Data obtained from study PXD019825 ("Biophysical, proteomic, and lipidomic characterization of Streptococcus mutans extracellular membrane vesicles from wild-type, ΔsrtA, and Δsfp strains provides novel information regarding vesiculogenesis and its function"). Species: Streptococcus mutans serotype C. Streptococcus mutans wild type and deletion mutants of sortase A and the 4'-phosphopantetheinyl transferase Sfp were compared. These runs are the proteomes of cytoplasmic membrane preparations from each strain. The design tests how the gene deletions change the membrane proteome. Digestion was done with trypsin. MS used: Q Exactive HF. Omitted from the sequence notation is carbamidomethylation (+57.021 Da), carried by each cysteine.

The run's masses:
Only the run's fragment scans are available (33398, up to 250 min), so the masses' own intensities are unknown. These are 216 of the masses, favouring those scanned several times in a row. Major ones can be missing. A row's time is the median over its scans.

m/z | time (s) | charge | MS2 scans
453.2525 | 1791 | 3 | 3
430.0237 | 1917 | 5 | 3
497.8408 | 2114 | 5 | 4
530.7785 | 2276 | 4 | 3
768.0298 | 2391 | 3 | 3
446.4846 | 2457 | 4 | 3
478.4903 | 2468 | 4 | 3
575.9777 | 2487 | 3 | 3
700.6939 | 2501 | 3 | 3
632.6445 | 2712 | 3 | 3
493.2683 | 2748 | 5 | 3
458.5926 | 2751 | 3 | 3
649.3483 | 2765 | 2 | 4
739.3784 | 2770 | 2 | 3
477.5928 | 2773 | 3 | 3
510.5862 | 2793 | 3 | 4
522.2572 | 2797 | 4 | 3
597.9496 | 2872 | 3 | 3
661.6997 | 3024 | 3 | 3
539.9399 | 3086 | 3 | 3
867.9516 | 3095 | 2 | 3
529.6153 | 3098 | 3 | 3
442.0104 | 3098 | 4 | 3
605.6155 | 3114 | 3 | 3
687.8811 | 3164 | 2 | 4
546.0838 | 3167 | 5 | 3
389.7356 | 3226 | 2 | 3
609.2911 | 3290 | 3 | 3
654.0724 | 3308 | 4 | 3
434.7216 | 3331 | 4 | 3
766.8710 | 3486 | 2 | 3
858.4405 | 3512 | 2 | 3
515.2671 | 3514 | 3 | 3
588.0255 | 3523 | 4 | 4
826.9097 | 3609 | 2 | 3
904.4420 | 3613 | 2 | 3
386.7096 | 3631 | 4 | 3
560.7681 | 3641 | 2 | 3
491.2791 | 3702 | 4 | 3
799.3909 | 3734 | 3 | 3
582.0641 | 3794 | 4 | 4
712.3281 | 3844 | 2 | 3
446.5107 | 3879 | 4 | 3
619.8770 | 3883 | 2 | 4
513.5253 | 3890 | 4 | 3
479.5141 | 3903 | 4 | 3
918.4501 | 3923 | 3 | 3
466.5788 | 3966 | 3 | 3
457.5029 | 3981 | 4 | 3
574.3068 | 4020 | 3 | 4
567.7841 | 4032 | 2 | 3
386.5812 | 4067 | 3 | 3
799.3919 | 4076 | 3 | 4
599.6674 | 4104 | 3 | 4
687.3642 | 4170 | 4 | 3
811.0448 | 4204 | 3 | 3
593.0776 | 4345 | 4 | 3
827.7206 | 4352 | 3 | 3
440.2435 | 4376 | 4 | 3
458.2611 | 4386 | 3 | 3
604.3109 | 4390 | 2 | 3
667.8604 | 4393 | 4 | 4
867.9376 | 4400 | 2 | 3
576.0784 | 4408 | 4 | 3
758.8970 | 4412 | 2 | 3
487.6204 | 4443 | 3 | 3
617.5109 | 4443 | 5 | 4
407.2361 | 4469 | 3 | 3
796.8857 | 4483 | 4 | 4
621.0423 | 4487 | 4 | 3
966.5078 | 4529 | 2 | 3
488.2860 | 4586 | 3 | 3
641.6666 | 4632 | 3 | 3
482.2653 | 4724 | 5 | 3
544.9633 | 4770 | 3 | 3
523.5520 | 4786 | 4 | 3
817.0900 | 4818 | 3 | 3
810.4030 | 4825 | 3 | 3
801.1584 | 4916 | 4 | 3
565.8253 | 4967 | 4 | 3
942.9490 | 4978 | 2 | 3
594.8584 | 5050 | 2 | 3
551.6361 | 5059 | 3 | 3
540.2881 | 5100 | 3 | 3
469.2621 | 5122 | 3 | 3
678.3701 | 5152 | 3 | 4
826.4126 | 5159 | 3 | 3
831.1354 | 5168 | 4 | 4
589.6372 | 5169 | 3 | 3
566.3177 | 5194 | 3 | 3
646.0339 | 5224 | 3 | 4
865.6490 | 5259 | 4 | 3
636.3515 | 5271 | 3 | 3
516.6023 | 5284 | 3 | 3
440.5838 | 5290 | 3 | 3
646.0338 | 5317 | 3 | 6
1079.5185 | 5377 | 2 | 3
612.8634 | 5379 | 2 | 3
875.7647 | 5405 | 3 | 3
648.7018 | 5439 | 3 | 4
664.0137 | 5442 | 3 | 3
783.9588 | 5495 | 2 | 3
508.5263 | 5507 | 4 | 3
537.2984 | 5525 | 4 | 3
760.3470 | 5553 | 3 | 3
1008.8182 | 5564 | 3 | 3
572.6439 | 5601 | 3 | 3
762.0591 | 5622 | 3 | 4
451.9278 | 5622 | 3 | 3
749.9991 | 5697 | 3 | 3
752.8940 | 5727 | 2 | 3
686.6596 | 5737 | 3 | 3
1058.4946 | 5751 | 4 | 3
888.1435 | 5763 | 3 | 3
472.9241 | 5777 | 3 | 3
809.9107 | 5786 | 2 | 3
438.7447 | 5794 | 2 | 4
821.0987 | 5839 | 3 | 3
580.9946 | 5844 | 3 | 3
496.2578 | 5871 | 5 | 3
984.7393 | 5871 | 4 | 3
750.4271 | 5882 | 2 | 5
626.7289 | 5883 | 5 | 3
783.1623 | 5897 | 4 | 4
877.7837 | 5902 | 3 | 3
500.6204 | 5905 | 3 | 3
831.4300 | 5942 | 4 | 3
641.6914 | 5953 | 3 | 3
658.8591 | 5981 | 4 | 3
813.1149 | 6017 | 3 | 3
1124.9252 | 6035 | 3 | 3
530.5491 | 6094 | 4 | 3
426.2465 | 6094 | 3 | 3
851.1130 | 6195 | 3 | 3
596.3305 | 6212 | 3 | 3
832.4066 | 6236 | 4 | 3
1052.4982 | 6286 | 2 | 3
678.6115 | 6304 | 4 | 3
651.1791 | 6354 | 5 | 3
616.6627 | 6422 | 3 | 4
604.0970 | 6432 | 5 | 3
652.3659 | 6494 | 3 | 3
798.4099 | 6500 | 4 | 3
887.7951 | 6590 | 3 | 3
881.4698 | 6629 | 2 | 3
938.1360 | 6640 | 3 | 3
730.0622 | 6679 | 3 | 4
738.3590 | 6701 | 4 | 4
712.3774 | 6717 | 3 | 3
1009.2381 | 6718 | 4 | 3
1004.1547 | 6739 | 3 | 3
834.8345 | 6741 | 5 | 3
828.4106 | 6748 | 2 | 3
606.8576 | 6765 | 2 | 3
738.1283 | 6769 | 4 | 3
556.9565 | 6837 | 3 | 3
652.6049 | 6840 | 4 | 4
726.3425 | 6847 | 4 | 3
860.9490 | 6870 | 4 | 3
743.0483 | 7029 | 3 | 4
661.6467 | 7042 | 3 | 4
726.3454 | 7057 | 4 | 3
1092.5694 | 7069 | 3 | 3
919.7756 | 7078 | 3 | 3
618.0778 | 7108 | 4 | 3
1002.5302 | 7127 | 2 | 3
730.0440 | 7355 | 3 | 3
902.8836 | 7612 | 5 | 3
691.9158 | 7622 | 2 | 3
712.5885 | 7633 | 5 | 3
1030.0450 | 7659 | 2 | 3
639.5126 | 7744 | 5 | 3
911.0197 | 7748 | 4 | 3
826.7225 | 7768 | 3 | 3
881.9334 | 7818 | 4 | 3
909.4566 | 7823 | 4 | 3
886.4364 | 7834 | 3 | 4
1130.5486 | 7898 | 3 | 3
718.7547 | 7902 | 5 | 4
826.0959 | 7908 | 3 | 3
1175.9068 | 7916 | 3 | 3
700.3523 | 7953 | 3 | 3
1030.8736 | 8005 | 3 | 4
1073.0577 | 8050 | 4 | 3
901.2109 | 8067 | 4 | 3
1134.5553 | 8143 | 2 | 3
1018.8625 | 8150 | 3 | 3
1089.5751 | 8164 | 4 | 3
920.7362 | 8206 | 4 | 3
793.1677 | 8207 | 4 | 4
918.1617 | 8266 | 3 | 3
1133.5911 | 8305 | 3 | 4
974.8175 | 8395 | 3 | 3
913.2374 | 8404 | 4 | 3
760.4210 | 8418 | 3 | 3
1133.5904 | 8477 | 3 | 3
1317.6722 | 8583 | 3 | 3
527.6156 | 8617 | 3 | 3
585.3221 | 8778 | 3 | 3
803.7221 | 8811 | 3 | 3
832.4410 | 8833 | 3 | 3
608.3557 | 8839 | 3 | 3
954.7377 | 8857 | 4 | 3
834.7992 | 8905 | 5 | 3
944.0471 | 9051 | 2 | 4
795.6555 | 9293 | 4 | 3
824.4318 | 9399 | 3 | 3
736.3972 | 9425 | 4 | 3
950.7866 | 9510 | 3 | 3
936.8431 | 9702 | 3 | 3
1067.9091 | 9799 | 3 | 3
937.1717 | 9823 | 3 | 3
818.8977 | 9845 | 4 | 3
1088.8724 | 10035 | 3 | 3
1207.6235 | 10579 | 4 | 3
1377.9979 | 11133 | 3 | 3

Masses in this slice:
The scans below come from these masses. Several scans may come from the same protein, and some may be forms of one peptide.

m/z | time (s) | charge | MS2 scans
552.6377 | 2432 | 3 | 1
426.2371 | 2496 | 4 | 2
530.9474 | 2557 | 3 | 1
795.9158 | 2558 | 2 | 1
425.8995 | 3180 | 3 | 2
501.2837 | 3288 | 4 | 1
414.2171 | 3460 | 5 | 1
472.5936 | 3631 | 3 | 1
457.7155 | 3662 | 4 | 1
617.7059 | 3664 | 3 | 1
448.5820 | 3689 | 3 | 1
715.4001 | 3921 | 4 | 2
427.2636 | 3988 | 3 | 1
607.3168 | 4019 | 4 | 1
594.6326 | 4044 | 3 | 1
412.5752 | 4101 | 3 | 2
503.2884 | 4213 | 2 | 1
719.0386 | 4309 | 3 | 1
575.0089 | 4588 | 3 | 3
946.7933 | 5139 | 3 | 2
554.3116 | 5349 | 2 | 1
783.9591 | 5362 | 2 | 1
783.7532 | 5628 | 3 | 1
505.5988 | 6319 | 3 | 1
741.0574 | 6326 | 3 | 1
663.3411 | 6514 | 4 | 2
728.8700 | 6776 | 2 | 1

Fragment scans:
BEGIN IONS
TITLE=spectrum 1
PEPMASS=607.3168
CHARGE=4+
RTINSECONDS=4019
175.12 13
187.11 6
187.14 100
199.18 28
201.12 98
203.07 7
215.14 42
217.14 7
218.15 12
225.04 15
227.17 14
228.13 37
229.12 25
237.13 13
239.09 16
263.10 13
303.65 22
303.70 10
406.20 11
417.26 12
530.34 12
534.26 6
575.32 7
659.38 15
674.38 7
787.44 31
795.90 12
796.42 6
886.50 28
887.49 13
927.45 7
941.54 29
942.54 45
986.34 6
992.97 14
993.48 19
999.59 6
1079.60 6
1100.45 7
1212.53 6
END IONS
Labelled peaks: 175.12 -> y1 | 187.14 -> a2 | 215.14 -> b2 | 417.26 -> y3 | 530.34 -> y4 | 659.38 -> b6 | 787.44 -> y6 | 886.50 -> y7 | 927.45 -> y16(2+) | 992.97 -> y17(2+) | 999.59 -> y8
Best hit: TLIIMSDSHGDQQIVQEIKNR at M+1, probability 0.98
From: Phosphoesterase (SMU_1716c, Q8DSQ7)

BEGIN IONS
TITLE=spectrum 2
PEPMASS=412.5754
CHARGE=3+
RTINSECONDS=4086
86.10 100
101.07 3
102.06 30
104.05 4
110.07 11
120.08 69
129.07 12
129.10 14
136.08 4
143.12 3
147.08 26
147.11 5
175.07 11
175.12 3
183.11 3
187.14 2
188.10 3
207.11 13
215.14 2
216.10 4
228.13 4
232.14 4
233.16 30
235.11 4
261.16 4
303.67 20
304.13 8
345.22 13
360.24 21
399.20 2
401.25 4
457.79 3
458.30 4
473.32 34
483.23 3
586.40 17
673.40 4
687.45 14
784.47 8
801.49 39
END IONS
Labelled peaks: 86.10 -> imm. L/I | 120.08 -> imm. F | 129.10 -> y1-H2O | 147.08 -> a2 | 147.11 -> y1 | 175.07 -> b2 | 187.14 -> int(TL-CO) | 188.10 -> int(NT-CO) | 207.11 -> int(SF-CO) | 215.14 -> int(TL) | 216.10 -> int(NT) | 228.13 -> int(IN) | 233.16 -> int(FI-CO) | 235.11 -> int(SF) | 261.16 -> int(FI) | 304.13 -> b3-H2O | 360.24 -> y3 | 401.25 -> y7(2+) | 457.79 -> y8(2+) | 473.32 -> y4 | 586.40 -> y5 | 687.45 -> y6 | 784.47 -> y7-NH3 | 801.49 -> y7
Best hit: SSFINTLLGRK, probability 0.99
From: Probable GTP-binding protein EngB (engB, Q8DUH9)

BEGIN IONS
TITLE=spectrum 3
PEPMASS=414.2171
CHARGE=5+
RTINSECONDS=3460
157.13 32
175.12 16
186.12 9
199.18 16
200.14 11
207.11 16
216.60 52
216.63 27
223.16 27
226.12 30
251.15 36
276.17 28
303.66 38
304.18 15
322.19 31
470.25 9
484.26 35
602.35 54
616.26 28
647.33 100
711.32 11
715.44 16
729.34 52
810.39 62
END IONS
Labelled peaks: 175.12 -> y1 | 207.11 -> y3(2+) | 276.17 -> y2 | 322.19 -> int(AIH) | 484.26 -> y4 | 647.33 -> y5 | 810.39 -> y6
Best hit: FAIHLAQSFNKYYAHTR, probability 0.90
From: Arginine--tRNA ligase (argS, Q8DRW2)

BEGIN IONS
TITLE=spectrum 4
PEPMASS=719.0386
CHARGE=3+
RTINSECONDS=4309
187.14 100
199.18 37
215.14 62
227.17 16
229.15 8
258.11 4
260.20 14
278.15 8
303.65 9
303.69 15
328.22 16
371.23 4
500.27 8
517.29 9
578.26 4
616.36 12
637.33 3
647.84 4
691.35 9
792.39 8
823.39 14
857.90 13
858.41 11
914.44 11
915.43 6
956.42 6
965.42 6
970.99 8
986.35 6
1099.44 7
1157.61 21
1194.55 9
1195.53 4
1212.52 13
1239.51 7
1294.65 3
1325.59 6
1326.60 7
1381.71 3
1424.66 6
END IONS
Labelled peaks: 187.14 -> a2 | 199.18 -> int(LI-CO) | 215.14 -> b2 | 227.17 -> int(LI) | 258.11 -> int(QE) | 260.20 -> y2 | 328.22 -> b3 | 371.23 -> y3-H2O | 500.27 -> y4-NH3 | 517.29 -> y4 | 616.36 -> y5 | 647.84 -> y11(2+) | 691.35 -> y12(2+) | 792.39 -> y14(2+) | 857.90 -> y15(2+) | 914.44 -> y16(2+) | 970.99 -> y17(2+) | 1157.61 -> y10 | 1294.65 -> y11 | 1381.71 -> y12
Best hit: TLIIMSDSHGDQQIVQEIK, probability 0.99
From: Phosphoesterase (SMU_1716c, Q8DSQ7)

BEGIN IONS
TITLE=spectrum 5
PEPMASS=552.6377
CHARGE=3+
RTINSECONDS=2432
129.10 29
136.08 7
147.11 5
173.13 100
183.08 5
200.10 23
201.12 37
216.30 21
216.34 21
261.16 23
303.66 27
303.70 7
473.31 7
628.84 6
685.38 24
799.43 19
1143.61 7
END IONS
Labelled peaks: 129.10 -> y1-H2O | 147.11 -> y1 | 173.13 -> a2 | 200.10 -> int(AQ) | 201.12 -> b2 | 261.16 -> y2 | 473.31 -> y4 | 628.84 -> y11(2+) | 685.38 -> y6 | 799.43 -> y7 | 1143.61 -> y10
Best hit: SLAQIDTKNPDLVNK, probability 0.99
From: Arginine--tRNA ligase (argS, Q8DRW2)

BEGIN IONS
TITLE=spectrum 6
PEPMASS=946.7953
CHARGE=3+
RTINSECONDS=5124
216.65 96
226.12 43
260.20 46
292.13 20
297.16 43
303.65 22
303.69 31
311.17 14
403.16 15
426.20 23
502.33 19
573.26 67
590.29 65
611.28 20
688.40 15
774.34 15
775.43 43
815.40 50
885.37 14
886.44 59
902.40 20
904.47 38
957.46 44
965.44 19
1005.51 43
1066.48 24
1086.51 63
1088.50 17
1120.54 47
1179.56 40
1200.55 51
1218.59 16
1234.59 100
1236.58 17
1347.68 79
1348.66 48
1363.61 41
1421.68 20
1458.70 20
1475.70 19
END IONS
Labelled peaks: 226.12 -> int(QP) | 260.20 -> y2 | 292.13 -> int(YQ) | 297.16 -> b3-H2O | 403.16 -> int(ESW) | 502.33 -> y4 | 573.26 -> b5-NH3 | 590.29 -> b5 | 688.40 -> y5 | 775.43 -> y6 | 815.40 -> b7 | 886.44 -> b8 | 904.47 -> y7 | 957.46 -> b9 | 1005.51 -> y8 | 1086.51 -> b10 | 1120.54 -> y9 | 1200.55 -> b11 | 1234.59 -> y10 | 1347.68 -> y11 | 1363.61 -> b12 | 1458.70 -> y12-NH3 | 1475.70 -> y12
Best hit: KAN[Deamidated]FQPQAAENYQLNDTESWEIIK, probability 0.50 / KANFQ[Deamidated]PQAAENYQLNDTESWEIIK, probability 0.45
From: a variant or close relative of Arginine--tRNA ligase (argS, Q8DRW2)

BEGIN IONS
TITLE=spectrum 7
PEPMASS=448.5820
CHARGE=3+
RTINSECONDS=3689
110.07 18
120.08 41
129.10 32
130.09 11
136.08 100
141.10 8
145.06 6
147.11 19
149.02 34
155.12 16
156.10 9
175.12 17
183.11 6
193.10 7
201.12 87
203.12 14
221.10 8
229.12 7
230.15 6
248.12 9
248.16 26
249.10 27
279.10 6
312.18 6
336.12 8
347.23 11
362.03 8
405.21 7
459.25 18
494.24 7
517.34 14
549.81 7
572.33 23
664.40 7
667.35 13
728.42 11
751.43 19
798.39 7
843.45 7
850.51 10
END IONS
Labelled peaks: 110.07 -> imm. H | 120.08 -> imm. F | 129.10 -> y1-H2O | 130.09 -> y1-NH3 | 147.11 -> y1 | 201.12 -> a2 | 229.12 -> b2 | 230.15 -> y2-H2O | 248.16 -> y2 | 347.23 -> y3 | 405.21 -> int(SFGL) | 494.24 -> b4 | 517.34 -> y5 | 549.81 -> y10-NH3(2+) | 664.40 -> y6 | 751.43 -> y7 | 850.51 -> y8
Best hit: DIQHVSFGLVTK, probability 0.99
From: Arginine--tRNA ligase (argS, Q8DRW2)
Probably co-isolated: DGYYDGVIFHR, charge 3, m/z 447.88; its peaks: 175.12 -> y1 | 312.18 -> y2 | 336.12 -> b3 | 459.25 -> y3 | 572.33 -> y4 | 728.42 -> y6 | 843.45 -> y7

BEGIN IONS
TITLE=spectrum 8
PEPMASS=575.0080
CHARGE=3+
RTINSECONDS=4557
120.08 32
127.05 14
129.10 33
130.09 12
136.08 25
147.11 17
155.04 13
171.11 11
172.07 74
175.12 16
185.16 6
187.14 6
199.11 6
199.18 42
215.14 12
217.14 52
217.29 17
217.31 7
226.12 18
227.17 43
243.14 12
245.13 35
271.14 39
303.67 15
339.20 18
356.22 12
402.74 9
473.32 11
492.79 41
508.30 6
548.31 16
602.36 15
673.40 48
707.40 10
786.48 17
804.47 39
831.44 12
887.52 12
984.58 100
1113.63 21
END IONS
Labelled peaks: 155.04 -> b2-NH3 | 171.11 -> int(AV) | 172.07 -> b2 | 175.12 -> y1 | 187.14 -> int(TI-CO) | 199.11 -> int(PT) | 199.18 -> int(IL-CO) | 215.14 -> int(TI) | 227.17 -> int(IL) | 243.14 -> a3 | 271.14 -> b3 | 473.32 -> y4 | 492.79 -> y9(2+) | 548.31 -> y10-H2O(2+) | 602.36 -> y5 | 673.40 -> y6 | 786.48 -> y7 | 887.52 -> y8 | 984.58 -> y9 | 1113.63 -> y10
Best hit: GNVILLEPTIAEAVKR, probability 0.99
From: Arginine--tRNA ligase (argS, Q8DRW2)

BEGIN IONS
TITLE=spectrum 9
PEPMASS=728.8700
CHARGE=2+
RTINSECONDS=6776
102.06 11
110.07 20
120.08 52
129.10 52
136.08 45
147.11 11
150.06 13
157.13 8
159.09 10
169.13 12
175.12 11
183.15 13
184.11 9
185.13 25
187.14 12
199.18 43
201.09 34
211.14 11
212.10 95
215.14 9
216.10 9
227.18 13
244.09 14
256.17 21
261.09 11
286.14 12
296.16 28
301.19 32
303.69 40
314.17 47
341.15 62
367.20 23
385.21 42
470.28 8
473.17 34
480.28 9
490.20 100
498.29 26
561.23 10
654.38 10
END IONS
Labelled peaks: 102.06 -> a1 | 150.06 -> y1 | 201.09 -> b2 | 256.17 -> int(ALA) | 261.09 -> y2-H2O | 286.14 -> int(GVE) | 296.16 -> b3-H2O | 314.17 -> b3 | 341.15 -> int(PNE) | 367.20 -> b4-H2O | 385.21 -> b4 | 473.17 -> y4-NH3 | 480.28 -> b5-H2O | 490.20 -> y4 | 498.29 -> b5 | 561.23 -> y5
Best hit: EALALLGVEAPNEM, probability 0.99
From: Arginine--tRNA ligase (argS, Q8DRW2)

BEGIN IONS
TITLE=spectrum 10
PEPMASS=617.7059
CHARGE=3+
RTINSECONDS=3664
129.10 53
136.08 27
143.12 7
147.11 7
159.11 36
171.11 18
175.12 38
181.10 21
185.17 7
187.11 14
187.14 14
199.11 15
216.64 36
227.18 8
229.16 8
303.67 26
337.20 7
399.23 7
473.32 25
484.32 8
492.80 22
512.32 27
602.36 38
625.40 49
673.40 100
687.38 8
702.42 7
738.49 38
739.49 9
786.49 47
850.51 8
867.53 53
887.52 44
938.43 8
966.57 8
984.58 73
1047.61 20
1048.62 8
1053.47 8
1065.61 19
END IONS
Against scan 8, the neutral mass is about 128.09 Da heavier. Shared peaks include that scan's y1, y4, y5, y6, y7, y8, y9 and y9(2+). Moved by the same mass: scan 8's b3 to 399.23 (b4 here).
Labelled peaks: 143.12 -> int(AV-CO) | 171.11 -> int(AV) | 175.12 -> y1 | 181.10 -> int(PT-H2O) | 199.11 -> int(PT) | 227.18 -> int(IL) | 337.20 -> y6(2+) | 399.23 -> b4 | 473.32 -> y4 | 484.32 -> a5 | 492.80 -> y9(2+) | 512.32 -> b5 | 602.36 -> y5 | 625.40 -> b6 | 673.40 -> y6 | 738.49 -> b7 | 786.49 -> y7 | 850.51 -> b8-NH3 | 867.53 -> b8 | 887.52 -> y8 | 966.57 -> y9-H2O | 984.58 -> y9 | 1047.61 -> b10-H2O
Best hit: KGNVILLEPTIAEAVKR, probability 0.99
From: Arginine--tRNA ligase (argS, Q8DRW2)

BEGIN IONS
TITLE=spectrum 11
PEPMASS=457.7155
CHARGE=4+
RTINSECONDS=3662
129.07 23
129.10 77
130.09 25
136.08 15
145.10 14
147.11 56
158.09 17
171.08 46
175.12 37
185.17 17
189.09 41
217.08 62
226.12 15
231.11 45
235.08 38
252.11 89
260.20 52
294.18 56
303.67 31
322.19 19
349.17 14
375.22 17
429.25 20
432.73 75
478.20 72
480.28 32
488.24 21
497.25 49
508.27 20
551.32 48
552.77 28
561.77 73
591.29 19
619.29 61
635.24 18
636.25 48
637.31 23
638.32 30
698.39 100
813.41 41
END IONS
Labelled peaks: 158.09 -> y1-NH3 | 175.12 -> y1 | 235.08 -> b2-NH3 | 252.11 -> b2 | 322.19 -> y2 | 349.17 -> b3 | 432.73 -> y6(2+) | 478.20 -> b4 | 488.24 -> y7-H2O(2+) | 497.25 -> y7(2+) | 508.27 -> y3 | 552.77 -> y8-H2O(2+) | 561.77 -> y8(2+) | 591.29 -> b5 | 619.29 -> y9(2+) | 637.31 -> y4
Best hit: NHPELDEEAREWFR, probability 0.99
From: Arginine--tRNA ligase (argS, Q8DRW2)

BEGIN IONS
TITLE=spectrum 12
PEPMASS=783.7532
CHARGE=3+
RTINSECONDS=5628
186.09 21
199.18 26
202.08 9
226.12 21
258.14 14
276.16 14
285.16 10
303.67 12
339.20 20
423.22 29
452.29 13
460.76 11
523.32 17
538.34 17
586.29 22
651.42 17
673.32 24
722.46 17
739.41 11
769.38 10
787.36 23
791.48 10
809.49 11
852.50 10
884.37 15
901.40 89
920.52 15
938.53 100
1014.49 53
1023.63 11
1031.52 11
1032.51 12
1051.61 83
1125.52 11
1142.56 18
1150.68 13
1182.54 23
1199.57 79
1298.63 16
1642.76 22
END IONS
Labelled peaks: 186.09 -> int(GQ) | 202.08 -> int(NS) | 226.12 -> int(PQ) | 258.14 -> y2-H2O | 276.16 -> y2 | 285.16 -> int(VGQ) | 339.20 -> int(PQI) | 423.22 -> y3 | 452.29 -> int(PQII) | 460.76 -> b9-H2O(2+) | 523.32 -> int(PQIIA) | 538.34 -> b5 | 586.29 -> y4 | 651.42 -> b6 | 673.32 -> y5 | 722.46 -> b7 | 787.36 -> y6 | 791.48 -> b8-H2O | 809.49 -> b8 | 884.37 -> y7-NH3 | 901.40 -> y7 | 920.52 -> b9-H2O | 938.53 -> b9 | 1014.49 -> y8 | 1051.61 -> b10 | 1125.52 -> y9-NH3 | 1142.56 -> y9 | 1150.68 -> b11 | 1182.54 -> y10-NH3 | 1199.57 -> y10 | 1298.63 -> y11
Best hit: KAPQIIASELVGQINNSYFEK, probability 0.99
From: Arginine--tRNA ligase (argS, Q8DRW2)

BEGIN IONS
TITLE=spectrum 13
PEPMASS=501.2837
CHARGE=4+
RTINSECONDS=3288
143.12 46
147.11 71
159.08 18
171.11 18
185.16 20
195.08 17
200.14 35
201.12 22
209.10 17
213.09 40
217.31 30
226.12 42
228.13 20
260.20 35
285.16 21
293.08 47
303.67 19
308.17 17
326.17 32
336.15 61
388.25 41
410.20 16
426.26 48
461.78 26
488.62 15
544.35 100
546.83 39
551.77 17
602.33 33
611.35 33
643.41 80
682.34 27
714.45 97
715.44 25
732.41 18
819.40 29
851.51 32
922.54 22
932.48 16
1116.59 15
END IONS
Labelled peaks: 143.12 -> int(AV-CO) | 147.11 -> y1 | 171.11 -> int(AV) | 195.08 -> b2-NH3 | 209.10 -> int(AH) | 213.09 -> int(PD) | 228.13 -> int(AVG) | 260.20 -> y2 | 285.16 -> int(GVGA) | 308.17 -> int(VAH) | 326.17 -> int(PDL) | 388.25 -> y4 | 426.26 -> y9(2+) | 461.78 -> y10(2+) | 488.62 -> y15(3+) | 544.35 -> y6 | 546.83 -> y12(2+) | 611.35 -> y13(2+) | 643.41 -> y7 | 714.45 -> y8 | 732.41 -> y15(2+) | 851.51 -> y9
Best hit: NPDLVNKEAVAHAVGVGAIK, probability 0.99
From: Arginine--tRNA ligase (argS, Q8DRW2)

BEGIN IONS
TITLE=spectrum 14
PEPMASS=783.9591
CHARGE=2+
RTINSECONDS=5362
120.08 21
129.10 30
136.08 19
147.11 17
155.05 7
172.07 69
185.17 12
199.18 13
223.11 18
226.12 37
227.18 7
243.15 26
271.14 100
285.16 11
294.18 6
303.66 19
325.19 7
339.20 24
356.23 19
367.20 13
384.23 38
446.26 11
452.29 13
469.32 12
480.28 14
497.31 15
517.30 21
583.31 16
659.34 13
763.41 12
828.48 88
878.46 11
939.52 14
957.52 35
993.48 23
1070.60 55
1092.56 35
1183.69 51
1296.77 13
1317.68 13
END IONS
Compared with scan 8, the neutral mass is about 156.10 Da lighter. Shared peaks include scan 8's b2 and b3. Moved by the same mass: scan 8's y5 to 446.26 (y4 here), y6 to 517.30 (y5 here), y9 to 828.48 (y8 here), y10 to 957.52 (y9 here).
Labelled peaks: 129.10 -> y1-H2O | 147.11 -> y1 | 155.05 -> b2-NH3 | 172.07 -> b2 | 199.18 -> int(IL-CO) | 227.18 -> int(IL) | 243.15 -> a3 | 271.14 -> b3 | 356.23 -> a4 | 367.20 -> b4-NH3 | 384.23 -> b4 | 446.26 -> y4 | 469.32 -> a5 | 480.28 -> b5-NH3 | 497.31 -> b5 | 517.30 -> y5 | 583.31 -> int(PTIAEA) | 828.48 -> y8 | 939.52 -> y9-H2O | 957.52 -> y9 | 1070.60 -> y10 | 1183.69 -> y11 | 1296.77 -> y12
Best hit: GNVILLEPTIAEAVK, probability 0.99
From: Arginine--tRNA ligase (argS, Q8DRW2)

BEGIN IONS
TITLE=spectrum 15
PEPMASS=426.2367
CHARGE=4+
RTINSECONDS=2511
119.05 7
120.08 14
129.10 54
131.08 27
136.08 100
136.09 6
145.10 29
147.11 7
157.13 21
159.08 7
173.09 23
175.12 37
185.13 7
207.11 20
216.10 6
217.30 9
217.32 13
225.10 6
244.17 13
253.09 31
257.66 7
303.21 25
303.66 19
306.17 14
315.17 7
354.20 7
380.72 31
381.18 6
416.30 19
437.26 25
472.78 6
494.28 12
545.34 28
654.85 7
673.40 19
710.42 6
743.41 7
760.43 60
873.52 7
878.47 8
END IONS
Labelled peaks: 136.08 -> imm. Y | 145.10 -> int(TA-CO) | 157.13 -> int(AL-CO) | 173.09 -> int(TA) | 175.12 -> y1 | 185.13 -> int(AL) | 216.10 -> int(SQ) | 225.10 -> a2 | 253.09 -> b2 | 303.21 -> y2 | 380.72 -> y6(2+) | 416.30 -> y3 | 437.26 -> y7(2+) | 472.78 -> y8(2+) | 494.28 -> b4 | 545.34 -> y4 | 673.40 -> y5 | 743.41 -> y6-NH3 | 760.43 -> y6 | 873.52 -> y7
Best hit: DHKLYTALSQEIKR, probability 0.99
From: Phosphoesterase (SMU_1716c, Q8DSQ7)

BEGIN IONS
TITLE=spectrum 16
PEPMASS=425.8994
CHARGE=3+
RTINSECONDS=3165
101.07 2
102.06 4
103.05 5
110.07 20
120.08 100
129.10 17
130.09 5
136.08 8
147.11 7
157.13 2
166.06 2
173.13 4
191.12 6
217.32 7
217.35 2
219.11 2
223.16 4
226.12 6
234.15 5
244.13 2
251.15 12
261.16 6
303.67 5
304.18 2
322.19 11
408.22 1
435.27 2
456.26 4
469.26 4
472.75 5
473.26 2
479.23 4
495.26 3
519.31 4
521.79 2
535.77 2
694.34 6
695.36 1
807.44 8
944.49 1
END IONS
Labelled peaks: 101.07 -> imm. Q | 110.07 -> imm. H | 120.08 -> imm. F | 129.10 -> y1-H2O | 130.09 -> y1-NH3 | 147.11 -> y1 | 191.12 -> a2 | 219.11 -> b2 | 223.16 -> int(IH-CO) | 244.13 -> y2-NH3 | 251.15 -> int(IH) | 261.16 -> y2 | 322.19 -> int(AIH) | 408.22 -> y3 | 435.27 -> int(AIHL) | 469.26 -> b4 | 472.75 -> y8(2+) | 495.26 -> y4 | 694.34 -> y6 | 807.44 -> y7 | 944.49 -> y8
Best hit: FAIHLAQSFNK, probability 0.99
From: Arginine--tRNA ligase (argS, Q8DRW2)

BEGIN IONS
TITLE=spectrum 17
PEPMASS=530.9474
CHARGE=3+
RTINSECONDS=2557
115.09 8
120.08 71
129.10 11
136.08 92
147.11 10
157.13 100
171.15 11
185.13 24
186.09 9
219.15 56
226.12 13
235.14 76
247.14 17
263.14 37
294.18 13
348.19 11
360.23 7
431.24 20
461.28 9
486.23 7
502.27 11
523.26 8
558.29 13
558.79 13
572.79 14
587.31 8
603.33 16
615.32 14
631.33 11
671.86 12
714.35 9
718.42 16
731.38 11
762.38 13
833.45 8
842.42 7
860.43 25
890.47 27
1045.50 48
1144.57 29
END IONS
Labelled peaks: 120.08 -> imm. F | 129.10 -> y1-H2O | 136.08 -> imm. Y | 147.11 -> y1 | 157.13 -> a2 | 185.13 -> b2 | 186.09 -> int(GQ) | 235.14 -> int(YV-CO) | 263.14 -> int(YV) | 294.18 -> y2 | 348.19 -> b3 | 431.24 -> y3 | 486.23 -> y8-NH3(2+) | 502.27 -> y4 | 523.26 -> y9(2+) | 572.79 -> y10(2+) | 603.33 -> y5 | 714.35 -> y6-NH3 | 731.38 -> y6 | 842.42 -> y7-H2O | 860.43 -> y7 | 1045.50 -> y9 | 1144.57 -> y10
Best hit: AIYVVGQEQTAHFK, probability 0.99
From: Arginine--tRNA ligase (argS, Q8DRW2)

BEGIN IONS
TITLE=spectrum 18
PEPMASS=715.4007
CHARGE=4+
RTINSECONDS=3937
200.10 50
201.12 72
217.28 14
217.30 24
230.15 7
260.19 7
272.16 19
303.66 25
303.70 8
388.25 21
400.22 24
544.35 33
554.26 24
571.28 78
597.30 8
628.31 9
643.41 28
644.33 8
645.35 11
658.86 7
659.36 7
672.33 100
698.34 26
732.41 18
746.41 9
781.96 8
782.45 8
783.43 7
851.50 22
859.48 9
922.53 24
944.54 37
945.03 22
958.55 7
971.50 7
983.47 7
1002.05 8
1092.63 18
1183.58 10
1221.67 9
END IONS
Against scan 13, this peptide measures about 856.47 Da heavier. Shared peaks include scan 13's y2, y4, y6, y7, y9 and y15(2+).
Labelled peaks: 200.10 -> int(AQ) | 201.12 -> b2 | 230.15 -> int(TK) | 260.19 -> y2 | 272.16 -> b3 | 388.25 -> y4 | 400.22 -> b4 | 544.35 -> y6 | 643.41 -> y7 | 732.41 -> y15(2+) | 746.41 -> b14-H2O(2+) | 781.96 -> y16(2+) | 851.50 -> y9 | 922.53 -> y10 | 944.54 -> y19(2+) | 971.50 -> b9 | 1092.63 -> y12 | 1183.58 -> b11 | 1221.67 -> y24-NH3(2+)
Best hit: SLAQIDTKNPDLVNKEAVAHAVGVGAIK, probability 0.99
From: Arginine--tRNA ligase (argS, Q8DRW2)

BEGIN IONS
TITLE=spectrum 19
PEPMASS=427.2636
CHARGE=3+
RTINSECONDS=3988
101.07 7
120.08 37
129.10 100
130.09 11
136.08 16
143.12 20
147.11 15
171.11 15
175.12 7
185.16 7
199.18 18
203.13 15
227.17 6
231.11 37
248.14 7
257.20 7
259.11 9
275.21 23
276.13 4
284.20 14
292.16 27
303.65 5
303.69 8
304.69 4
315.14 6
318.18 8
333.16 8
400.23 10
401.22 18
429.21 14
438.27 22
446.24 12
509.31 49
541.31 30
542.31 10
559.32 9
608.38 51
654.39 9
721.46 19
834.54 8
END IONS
Labelled peaks: 101.07 -> a1 | 120.08 -> imm. F | 129.10 -> y1-H2O | 130.09 -> y1-NH3 | 136.08 -> imm. Y | 143.12 -> int(GL-CO) | 147.11 -> y1 | 171.11 -> int(GL) | 199.18 -> int(LL-CO) | 227.17 -> int(LL) | 248.14 -> a2 | 257.20 -> y2-H2O | 259.11 -> b2-NH3 | 275.21 -> y2 | 276.13 -> b2 | 284.20 -> int(GLL) | 292.16 -> int(YK) | 304.69 -> y5(2+) | 315.14 -> b3-H2O | 318.18 -> int(FGL) | 333.16 -> b3 | 429.21 -> b4-NH3 | 438.27 -> y3 | 446.24 -> b4 | 509.31 -> y4 | 541.31 -> b5-H2O | 559.32 -> b5 | 608.38 -> y5 | 654.39 -> b6-H2O | 721.46 -> y6 | 834.54 -> y7
Best hit: QFGLLIVAYKK, probability 0.99
From: a variant or close relative of Arginine--tRNA ligase (argS, Q8DRW2)

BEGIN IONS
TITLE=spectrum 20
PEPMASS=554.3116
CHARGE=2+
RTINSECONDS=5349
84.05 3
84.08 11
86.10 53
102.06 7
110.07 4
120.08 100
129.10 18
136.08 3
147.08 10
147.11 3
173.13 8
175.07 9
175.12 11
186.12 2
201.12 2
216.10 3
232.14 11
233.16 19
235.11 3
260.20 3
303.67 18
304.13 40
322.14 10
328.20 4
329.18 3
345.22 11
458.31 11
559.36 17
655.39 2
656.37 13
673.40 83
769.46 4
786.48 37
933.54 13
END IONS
Against scan 2, this peptide measures about 128.10 Da lighter. Shared peaks include scan 2's b2. Moved by the same mass: scan 2's y3 to 232.14 (y2 here), y4 to 345.22 (y3 here), y5 to 458.31 (y4 here), y6 to 559.36 (y5 here), y7 to 673.40 (y6 here).
Labelled peaks: 86.10 -> imm. L/I | 120.08 -> imm. F | 147.08 -> a2 | 175.07 -> b2 | 175.12 -> y1 | 216.10 -> int(NT) | 232.14 -> y2 | 235.11 -> int(SF) | 304.13 -> b3-H2O | 322.14 -> b3 | 328.20 -> y3-NH3 | 329.18 -> int(INT) | 345.22 -> y3 | 458.31 -> y4 | 559.36 -> y5 | 655.39 -> y6-H2O | 656.37 -> y6-NH3 | 673.40 -> y6 | 769.46 -> y7-NH3 | 786.48 -> y7 | 933.54 -> y8
Best hit: SSFINTLLGR, probability 0.99
From: Probable GTP-binding protein EngB (engB, Q8DUH9)

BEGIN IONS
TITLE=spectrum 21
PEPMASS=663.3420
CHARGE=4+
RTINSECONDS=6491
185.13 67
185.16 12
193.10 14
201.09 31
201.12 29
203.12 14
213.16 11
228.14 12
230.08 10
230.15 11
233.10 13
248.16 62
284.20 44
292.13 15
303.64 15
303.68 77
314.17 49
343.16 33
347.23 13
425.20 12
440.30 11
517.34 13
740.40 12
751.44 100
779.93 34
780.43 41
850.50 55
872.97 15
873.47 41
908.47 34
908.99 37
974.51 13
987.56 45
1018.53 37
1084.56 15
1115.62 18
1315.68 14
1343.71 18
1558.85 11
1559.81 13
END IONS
Compared with scan 7, this peptide measures about 1306.61 Da heavier. Shared peaks include that scan's y2, y3, y5, y7 and y8.
Labelled peaks: 185.13 -> int(LA) | 185.16 -> int(VL-CO) | 201.09 -> int(AE) | 201.12 -> int(VT) | 213.16 -> int(VL) | 230.15 -> y2-H2O | 248.16 -> y2 | 284.20 -> b3 | 292.13 -> int(GYA) | 314.17 -> int(LAE) | 347.23 -> y3 | 517.34 -> y5 | 751.44 -> y7 | 779.93 -> y14(2+) | 780.43 -> y14(2+) iso1 | 850.50 -> y8 | 872.97 -> y15(2+) | 908.47 -> y16(2+) | 987.56 -> y9 | 1018.53 -> y18(2+) | 1115.62 -> y10 | 1343.71 -> y12 | 1558.85 -> y14
Best hit: AVLAEMGYAWSKDIQHVSFGLVTK, probability 0.90
From: Arginine--tRNA ligase (argS, Q8DRW2)

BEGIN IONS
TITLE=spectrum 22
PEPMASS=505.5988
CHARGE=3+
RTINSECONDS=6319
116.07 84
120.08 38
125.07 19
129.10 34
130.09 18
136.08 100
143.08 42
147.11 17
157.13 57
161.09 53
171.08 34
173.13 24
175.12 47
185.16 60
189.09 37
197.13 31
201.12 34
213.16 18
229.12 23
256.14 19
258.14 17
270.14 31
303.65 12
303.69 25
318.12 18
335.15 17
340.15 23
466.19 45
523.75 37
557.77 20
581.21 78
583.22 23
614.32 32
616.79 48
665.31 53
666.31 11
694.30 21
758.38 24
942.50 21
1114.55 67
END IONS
Labelled peaks: 120.08 -> imm. F | 129.10 -> y1-H2O | 130.09 -> y1-NH3 | 147.11 -> y1 | 161.09 -> a2 | 171.08 -> b2-H2O | 189.09 -> b2 | 258.14 -> y2-NH3 | 270.14 -> b3-H2O | 557.77 -> y10(2+) | 614.32 -> y11(2+) | 666.31 -> b7 | 1114.55 -> y10
Best hit: STVIGDALSNIFQK + a sodium ion in place of a proton (+21.982 Da) (site open), probability 0.40 / another sequence or form, probability 0.60
From: Arginine--tRNA ligase (argS, Q8DRW2), if the peptide is right

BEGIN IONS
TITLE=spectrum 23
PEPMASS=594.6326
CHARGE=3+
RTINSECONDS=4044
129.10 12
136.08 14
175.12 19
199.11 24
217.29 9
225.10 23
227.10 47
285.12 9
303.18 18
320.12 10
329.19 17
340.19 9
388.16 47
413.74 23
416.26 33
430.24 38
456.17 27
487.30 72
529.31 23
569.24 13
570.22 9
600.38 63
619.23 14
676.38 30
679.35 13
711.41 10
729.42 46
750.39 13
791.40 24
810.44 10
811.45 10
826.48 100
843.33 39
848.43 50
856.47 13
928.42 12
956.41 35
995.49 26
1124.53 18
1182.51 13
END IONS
Labelled peaks: 136.08 -> imm. Y | 175.12 -> y1 | 199.11 -> int(PE-CO) | 225.10 -> b2 | 227.10 -> int(PE) | 303.18 -> y3 | 340.19 -> int(LPE) | 388.16 -> b3 | 413.74 -> y8(2+) | 416.26 -> y4 | 456.17 -> int(PQDD) | 487.30 -> y5 | 600.38 -> y6 | 729.42 -> y7 | 826.48 -> y8 | 843.33 -> b7 | 928.42 -> a8 | 956.41 -> b8 | 1182.51 -> b10
Best hit: SHYPQDDLPEIALAGR, probability 0.99
From: Probable GTP-binding protein EngB (engB, Q8DUH9)

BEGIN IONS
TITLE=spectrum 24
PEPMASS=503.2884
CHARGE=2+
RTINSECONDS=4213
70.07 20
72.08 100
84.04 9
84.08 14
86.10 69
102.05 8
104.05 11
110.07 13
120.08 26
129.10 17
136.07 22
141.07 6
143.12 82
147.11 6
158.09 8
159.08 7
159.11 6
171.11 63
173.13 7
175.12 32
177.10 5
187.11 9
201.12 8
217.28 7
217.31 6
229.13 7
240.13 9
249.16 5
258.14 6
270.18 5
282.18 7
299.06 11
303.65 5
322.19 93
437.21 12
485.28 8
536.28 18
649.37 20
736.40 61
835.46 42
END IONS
Labelled peaks: 72.08 -> imm. V | 86.10 -> imm. L/I | 120.08 -> imm. F | 143.12 -> a2 | 158.09 -> y1-NH3 | 159.11 -> int(VS-CO) | 171.11 -> b2 | 173.13 -> int(SL-CO) | 175.12 -> y1 | 187.11 -> int(VS) | 201.12 -> int(SL) | 270.18 -> b3 | 322.19 -> y2 | 437.21 -> y3 | 536.28 -> y4 | 649.37 -> y5 | 736.40 -> y6 | 835.46 -> y7
Best hit: AVVSLVDFR, probability 0.99
From: Probable GTP-binding protein EngB (engB, Q8DUH9)

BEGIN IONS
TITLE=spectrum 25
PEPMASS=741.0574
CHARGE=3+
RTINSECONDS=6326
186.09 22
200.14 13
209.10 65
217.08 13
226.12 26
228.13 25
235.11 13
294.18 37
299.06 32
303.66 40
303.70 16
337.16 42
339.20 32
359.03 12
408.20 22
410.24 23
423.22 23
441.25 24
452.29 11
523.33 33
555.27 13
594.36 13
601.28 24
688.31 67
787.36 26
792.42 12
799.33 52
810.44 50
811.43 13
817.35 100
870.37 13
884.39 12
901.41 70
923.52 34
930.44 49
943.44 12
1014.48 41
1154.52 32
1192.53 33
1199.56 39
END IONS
Against scan 12, the neutral mass is about 128.09 Da lighter. Recurring here: that scan's y3, y6, y7, y8 and y10. Moved by the same mass: scan 12's b5 to 410.24 (b4 here), b6 to 523.33 (b5 here), b7 to 594.36 (b6 here), b9 to 810.44 (b8 here), b10 to 923.52 (b9 here).
Labelled peaks: 337.16 -> y5(2+) | 339.20 -> int(PQI) | 410.24 -> b4 | 423.22 -> y3 | 452.29 -> int(PQII) | 523.33 -> b5 | 594.36 -> b6 | 787.36 -> y6 | 792.42 -> b8-H2O | 810.44 -> b8 | 884.39 -> y7-NH3 | 901.41 -> y7 | 923.52 -> b9 | 1014.48 -> y8 | 1199.56 -> y10
Best hit: APQIIASELVGQINNSYFEK, probability 0.98
From: Arginine--tRNA ligase (argS, Q8DRW2)
Probably co-isolated: AHQAFDEAGNLKSEATVDFLESCFFK, charge 4, m/z 741.10; its peaks: 209.10 -> b2 | 294.18 -> y2 | 408.20 -> b4 | 441.25 -> y3 | 555.27 -> b5 | 601.28 -> y4 | 688.31 -> y5 | 799.33 -> b7 | 817.35 -> y6 | 870.37 -> b8 | 930.44 -> y7 | 1154.52 -> b11 | 1192.53 -> y9

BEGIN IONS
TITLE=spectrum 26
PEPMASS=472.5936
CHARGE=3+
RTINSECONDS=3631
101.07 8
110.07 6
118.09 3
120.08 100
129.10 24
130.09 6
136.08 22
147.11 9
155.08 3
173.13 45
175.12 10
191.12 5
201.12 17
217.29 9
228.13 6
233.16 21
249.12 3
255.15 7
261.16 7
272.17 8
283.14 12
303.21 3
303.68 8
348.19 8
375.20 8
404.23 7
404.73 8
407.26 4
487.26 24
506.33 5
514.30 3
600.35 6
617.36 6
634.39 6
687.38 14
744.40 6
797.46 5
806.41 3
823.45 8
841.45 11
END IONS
Labelled peaks: 101.07 -> imm. Q | 120.08 -> imm. F | 155.08 -> int(PG) | 173.13 -> a2 | 175.12 -> y1 | 201.12 -> b2 | 228.13 -> int(IN) | 233.16 -> int(FI-CO) | 255.15 -> y2-NH3 | 261.16 -> int(FI) | 272.17 -> y2 | 348.19 -> b3 | 375.20 -> int(FIN) | 487.26 -> y4 | 600.35 -> y5 | 687.38 -> y6 | 744.40 -> y7 | 823.45 -> y8-H2O | 841.45 -> y8
Best hit: TVFINPGSISQPR, probability 0.99
From: Phosphoesterase (SMU_1716c, Q8DSQ7)

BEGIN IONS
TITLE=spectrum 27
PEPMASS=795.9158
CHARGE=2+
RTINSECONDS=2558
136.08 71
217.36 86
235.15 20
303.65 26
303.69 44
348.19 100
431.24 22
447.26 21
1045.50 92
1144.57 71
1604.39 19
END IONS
Same neutral mass as scan 17, at another charge and at about the same time. Recurring here: scan 17's b3, y3, y9 and y10.
Labelled peaks: 136.08 -> imm. Y | 348.19 -> b3 | 431.24 -> y3 | 447.26 -> b4 | 1045.50 -> y9 | 1144.57 -> y10
Best hit: AIYVVGQEQTAHFK, probability 0.90
From: Arginine--tRNA ligase (argS, Q8DRW2)

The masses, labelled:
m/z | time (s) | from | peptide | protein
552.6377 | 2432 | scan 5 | SLAQIDTKNPDLVNK | argS
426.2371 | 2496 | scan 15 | DHKLYTALSQEIKR | Phosphoesterase (Q8DSQ7)
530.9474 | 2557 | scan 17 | AIYVVGQEQTAHFK | argS
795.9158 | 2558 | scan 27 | AIYVVGQEQTAHFK | argS
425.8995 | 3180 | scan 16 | FAIHLAQSFNK | argS
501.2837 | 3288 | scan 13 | NPDLVNKEAVAHAVGVGAIK | argS
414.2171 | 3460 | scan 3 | FAIHLAQSFNKYYAHTR | argS
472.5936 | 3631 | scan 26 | TVFINPGSISQPR | Phosphoesterase (Q8DSQ7)
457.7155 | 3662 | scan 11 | NHPELDEEAREWFR | argS
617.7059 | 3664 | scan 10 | KGNVILLEPTIAEAVKR | argS
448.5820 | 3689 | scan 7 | DIQHVSFGLVTK | argS
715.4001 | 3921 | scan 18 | SLAQIDTKNPDLVNKEAVAHAVGVGAIK | argS
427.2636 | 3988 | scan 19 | QFGLLIVAYKK | a variant or close relative of argS
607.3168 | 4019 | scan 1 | TLIIMSDSHGDQQIVQEIKNR at M+1 | Phosphoesterase (Q8DSQ7)
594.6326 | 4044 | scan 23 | SHYPQDDLPEIALAGR | engB
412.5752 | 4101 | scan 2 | SSFINTLLGRK | engB
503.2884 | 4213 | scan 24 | AVVSLVDFR | engB
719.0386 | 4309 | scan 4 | TLIIMSDSHGDQQIVQEIK | Phosphoesterase (Q8DSQ7)
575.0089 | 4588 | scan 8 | GNVILLEPTIAEAVKR | argS
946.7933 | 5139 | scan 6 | KAN[Deamidated]FQPQAAENYQLNDTESWEIIK (site uncertain) | a variant or close relative of argS
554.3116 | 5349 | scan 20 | SSFINTLLGR | engB
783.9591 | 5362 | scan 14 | GNVILLEPTIAEAVK | argS
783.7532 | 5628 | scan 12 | KAPQIIASELVGQINNSYFEK | argS
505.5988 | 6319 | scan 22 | STVIGDALSNIFQK plus a sodium ion in place of a proton (+21.982 Da), site not determined (only a guess) | argS, if the peptide is right
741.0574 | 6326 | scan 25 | APQIIASELVGQINNSYFEK | argS
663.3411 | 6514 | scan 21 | AVLAEMGYAWSKDIQHVSFGLVTK | argS
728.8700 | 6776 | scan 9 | EALALLGVEAPNEM | argS

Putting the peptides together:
- Scans 1, 4, 15 and 26: 4 peptides of Phosphoesterase (SMU_1716c, Q8DSQ7). These scans cover residues 5-25, 121-133 and 159-172 of its 172 residues.
- Scans 2, 20, 23 and 24: 4 peptides of Probable GTP-binding protein EngB (engB, Q8DUH9). These scans cover residues 20-35, 41-51 and 112-120 of its 197 residues.
- Scans 3, 5, 6, 7, 8, 9, 10, 11, 12, 13, 14, 16, 17, 18, 19, 21, 25 and 27: 17 peptides of Arginine--tRNA ligase (argS, Q8DRW2) or of its close relatives. Scan 22 may belong here too.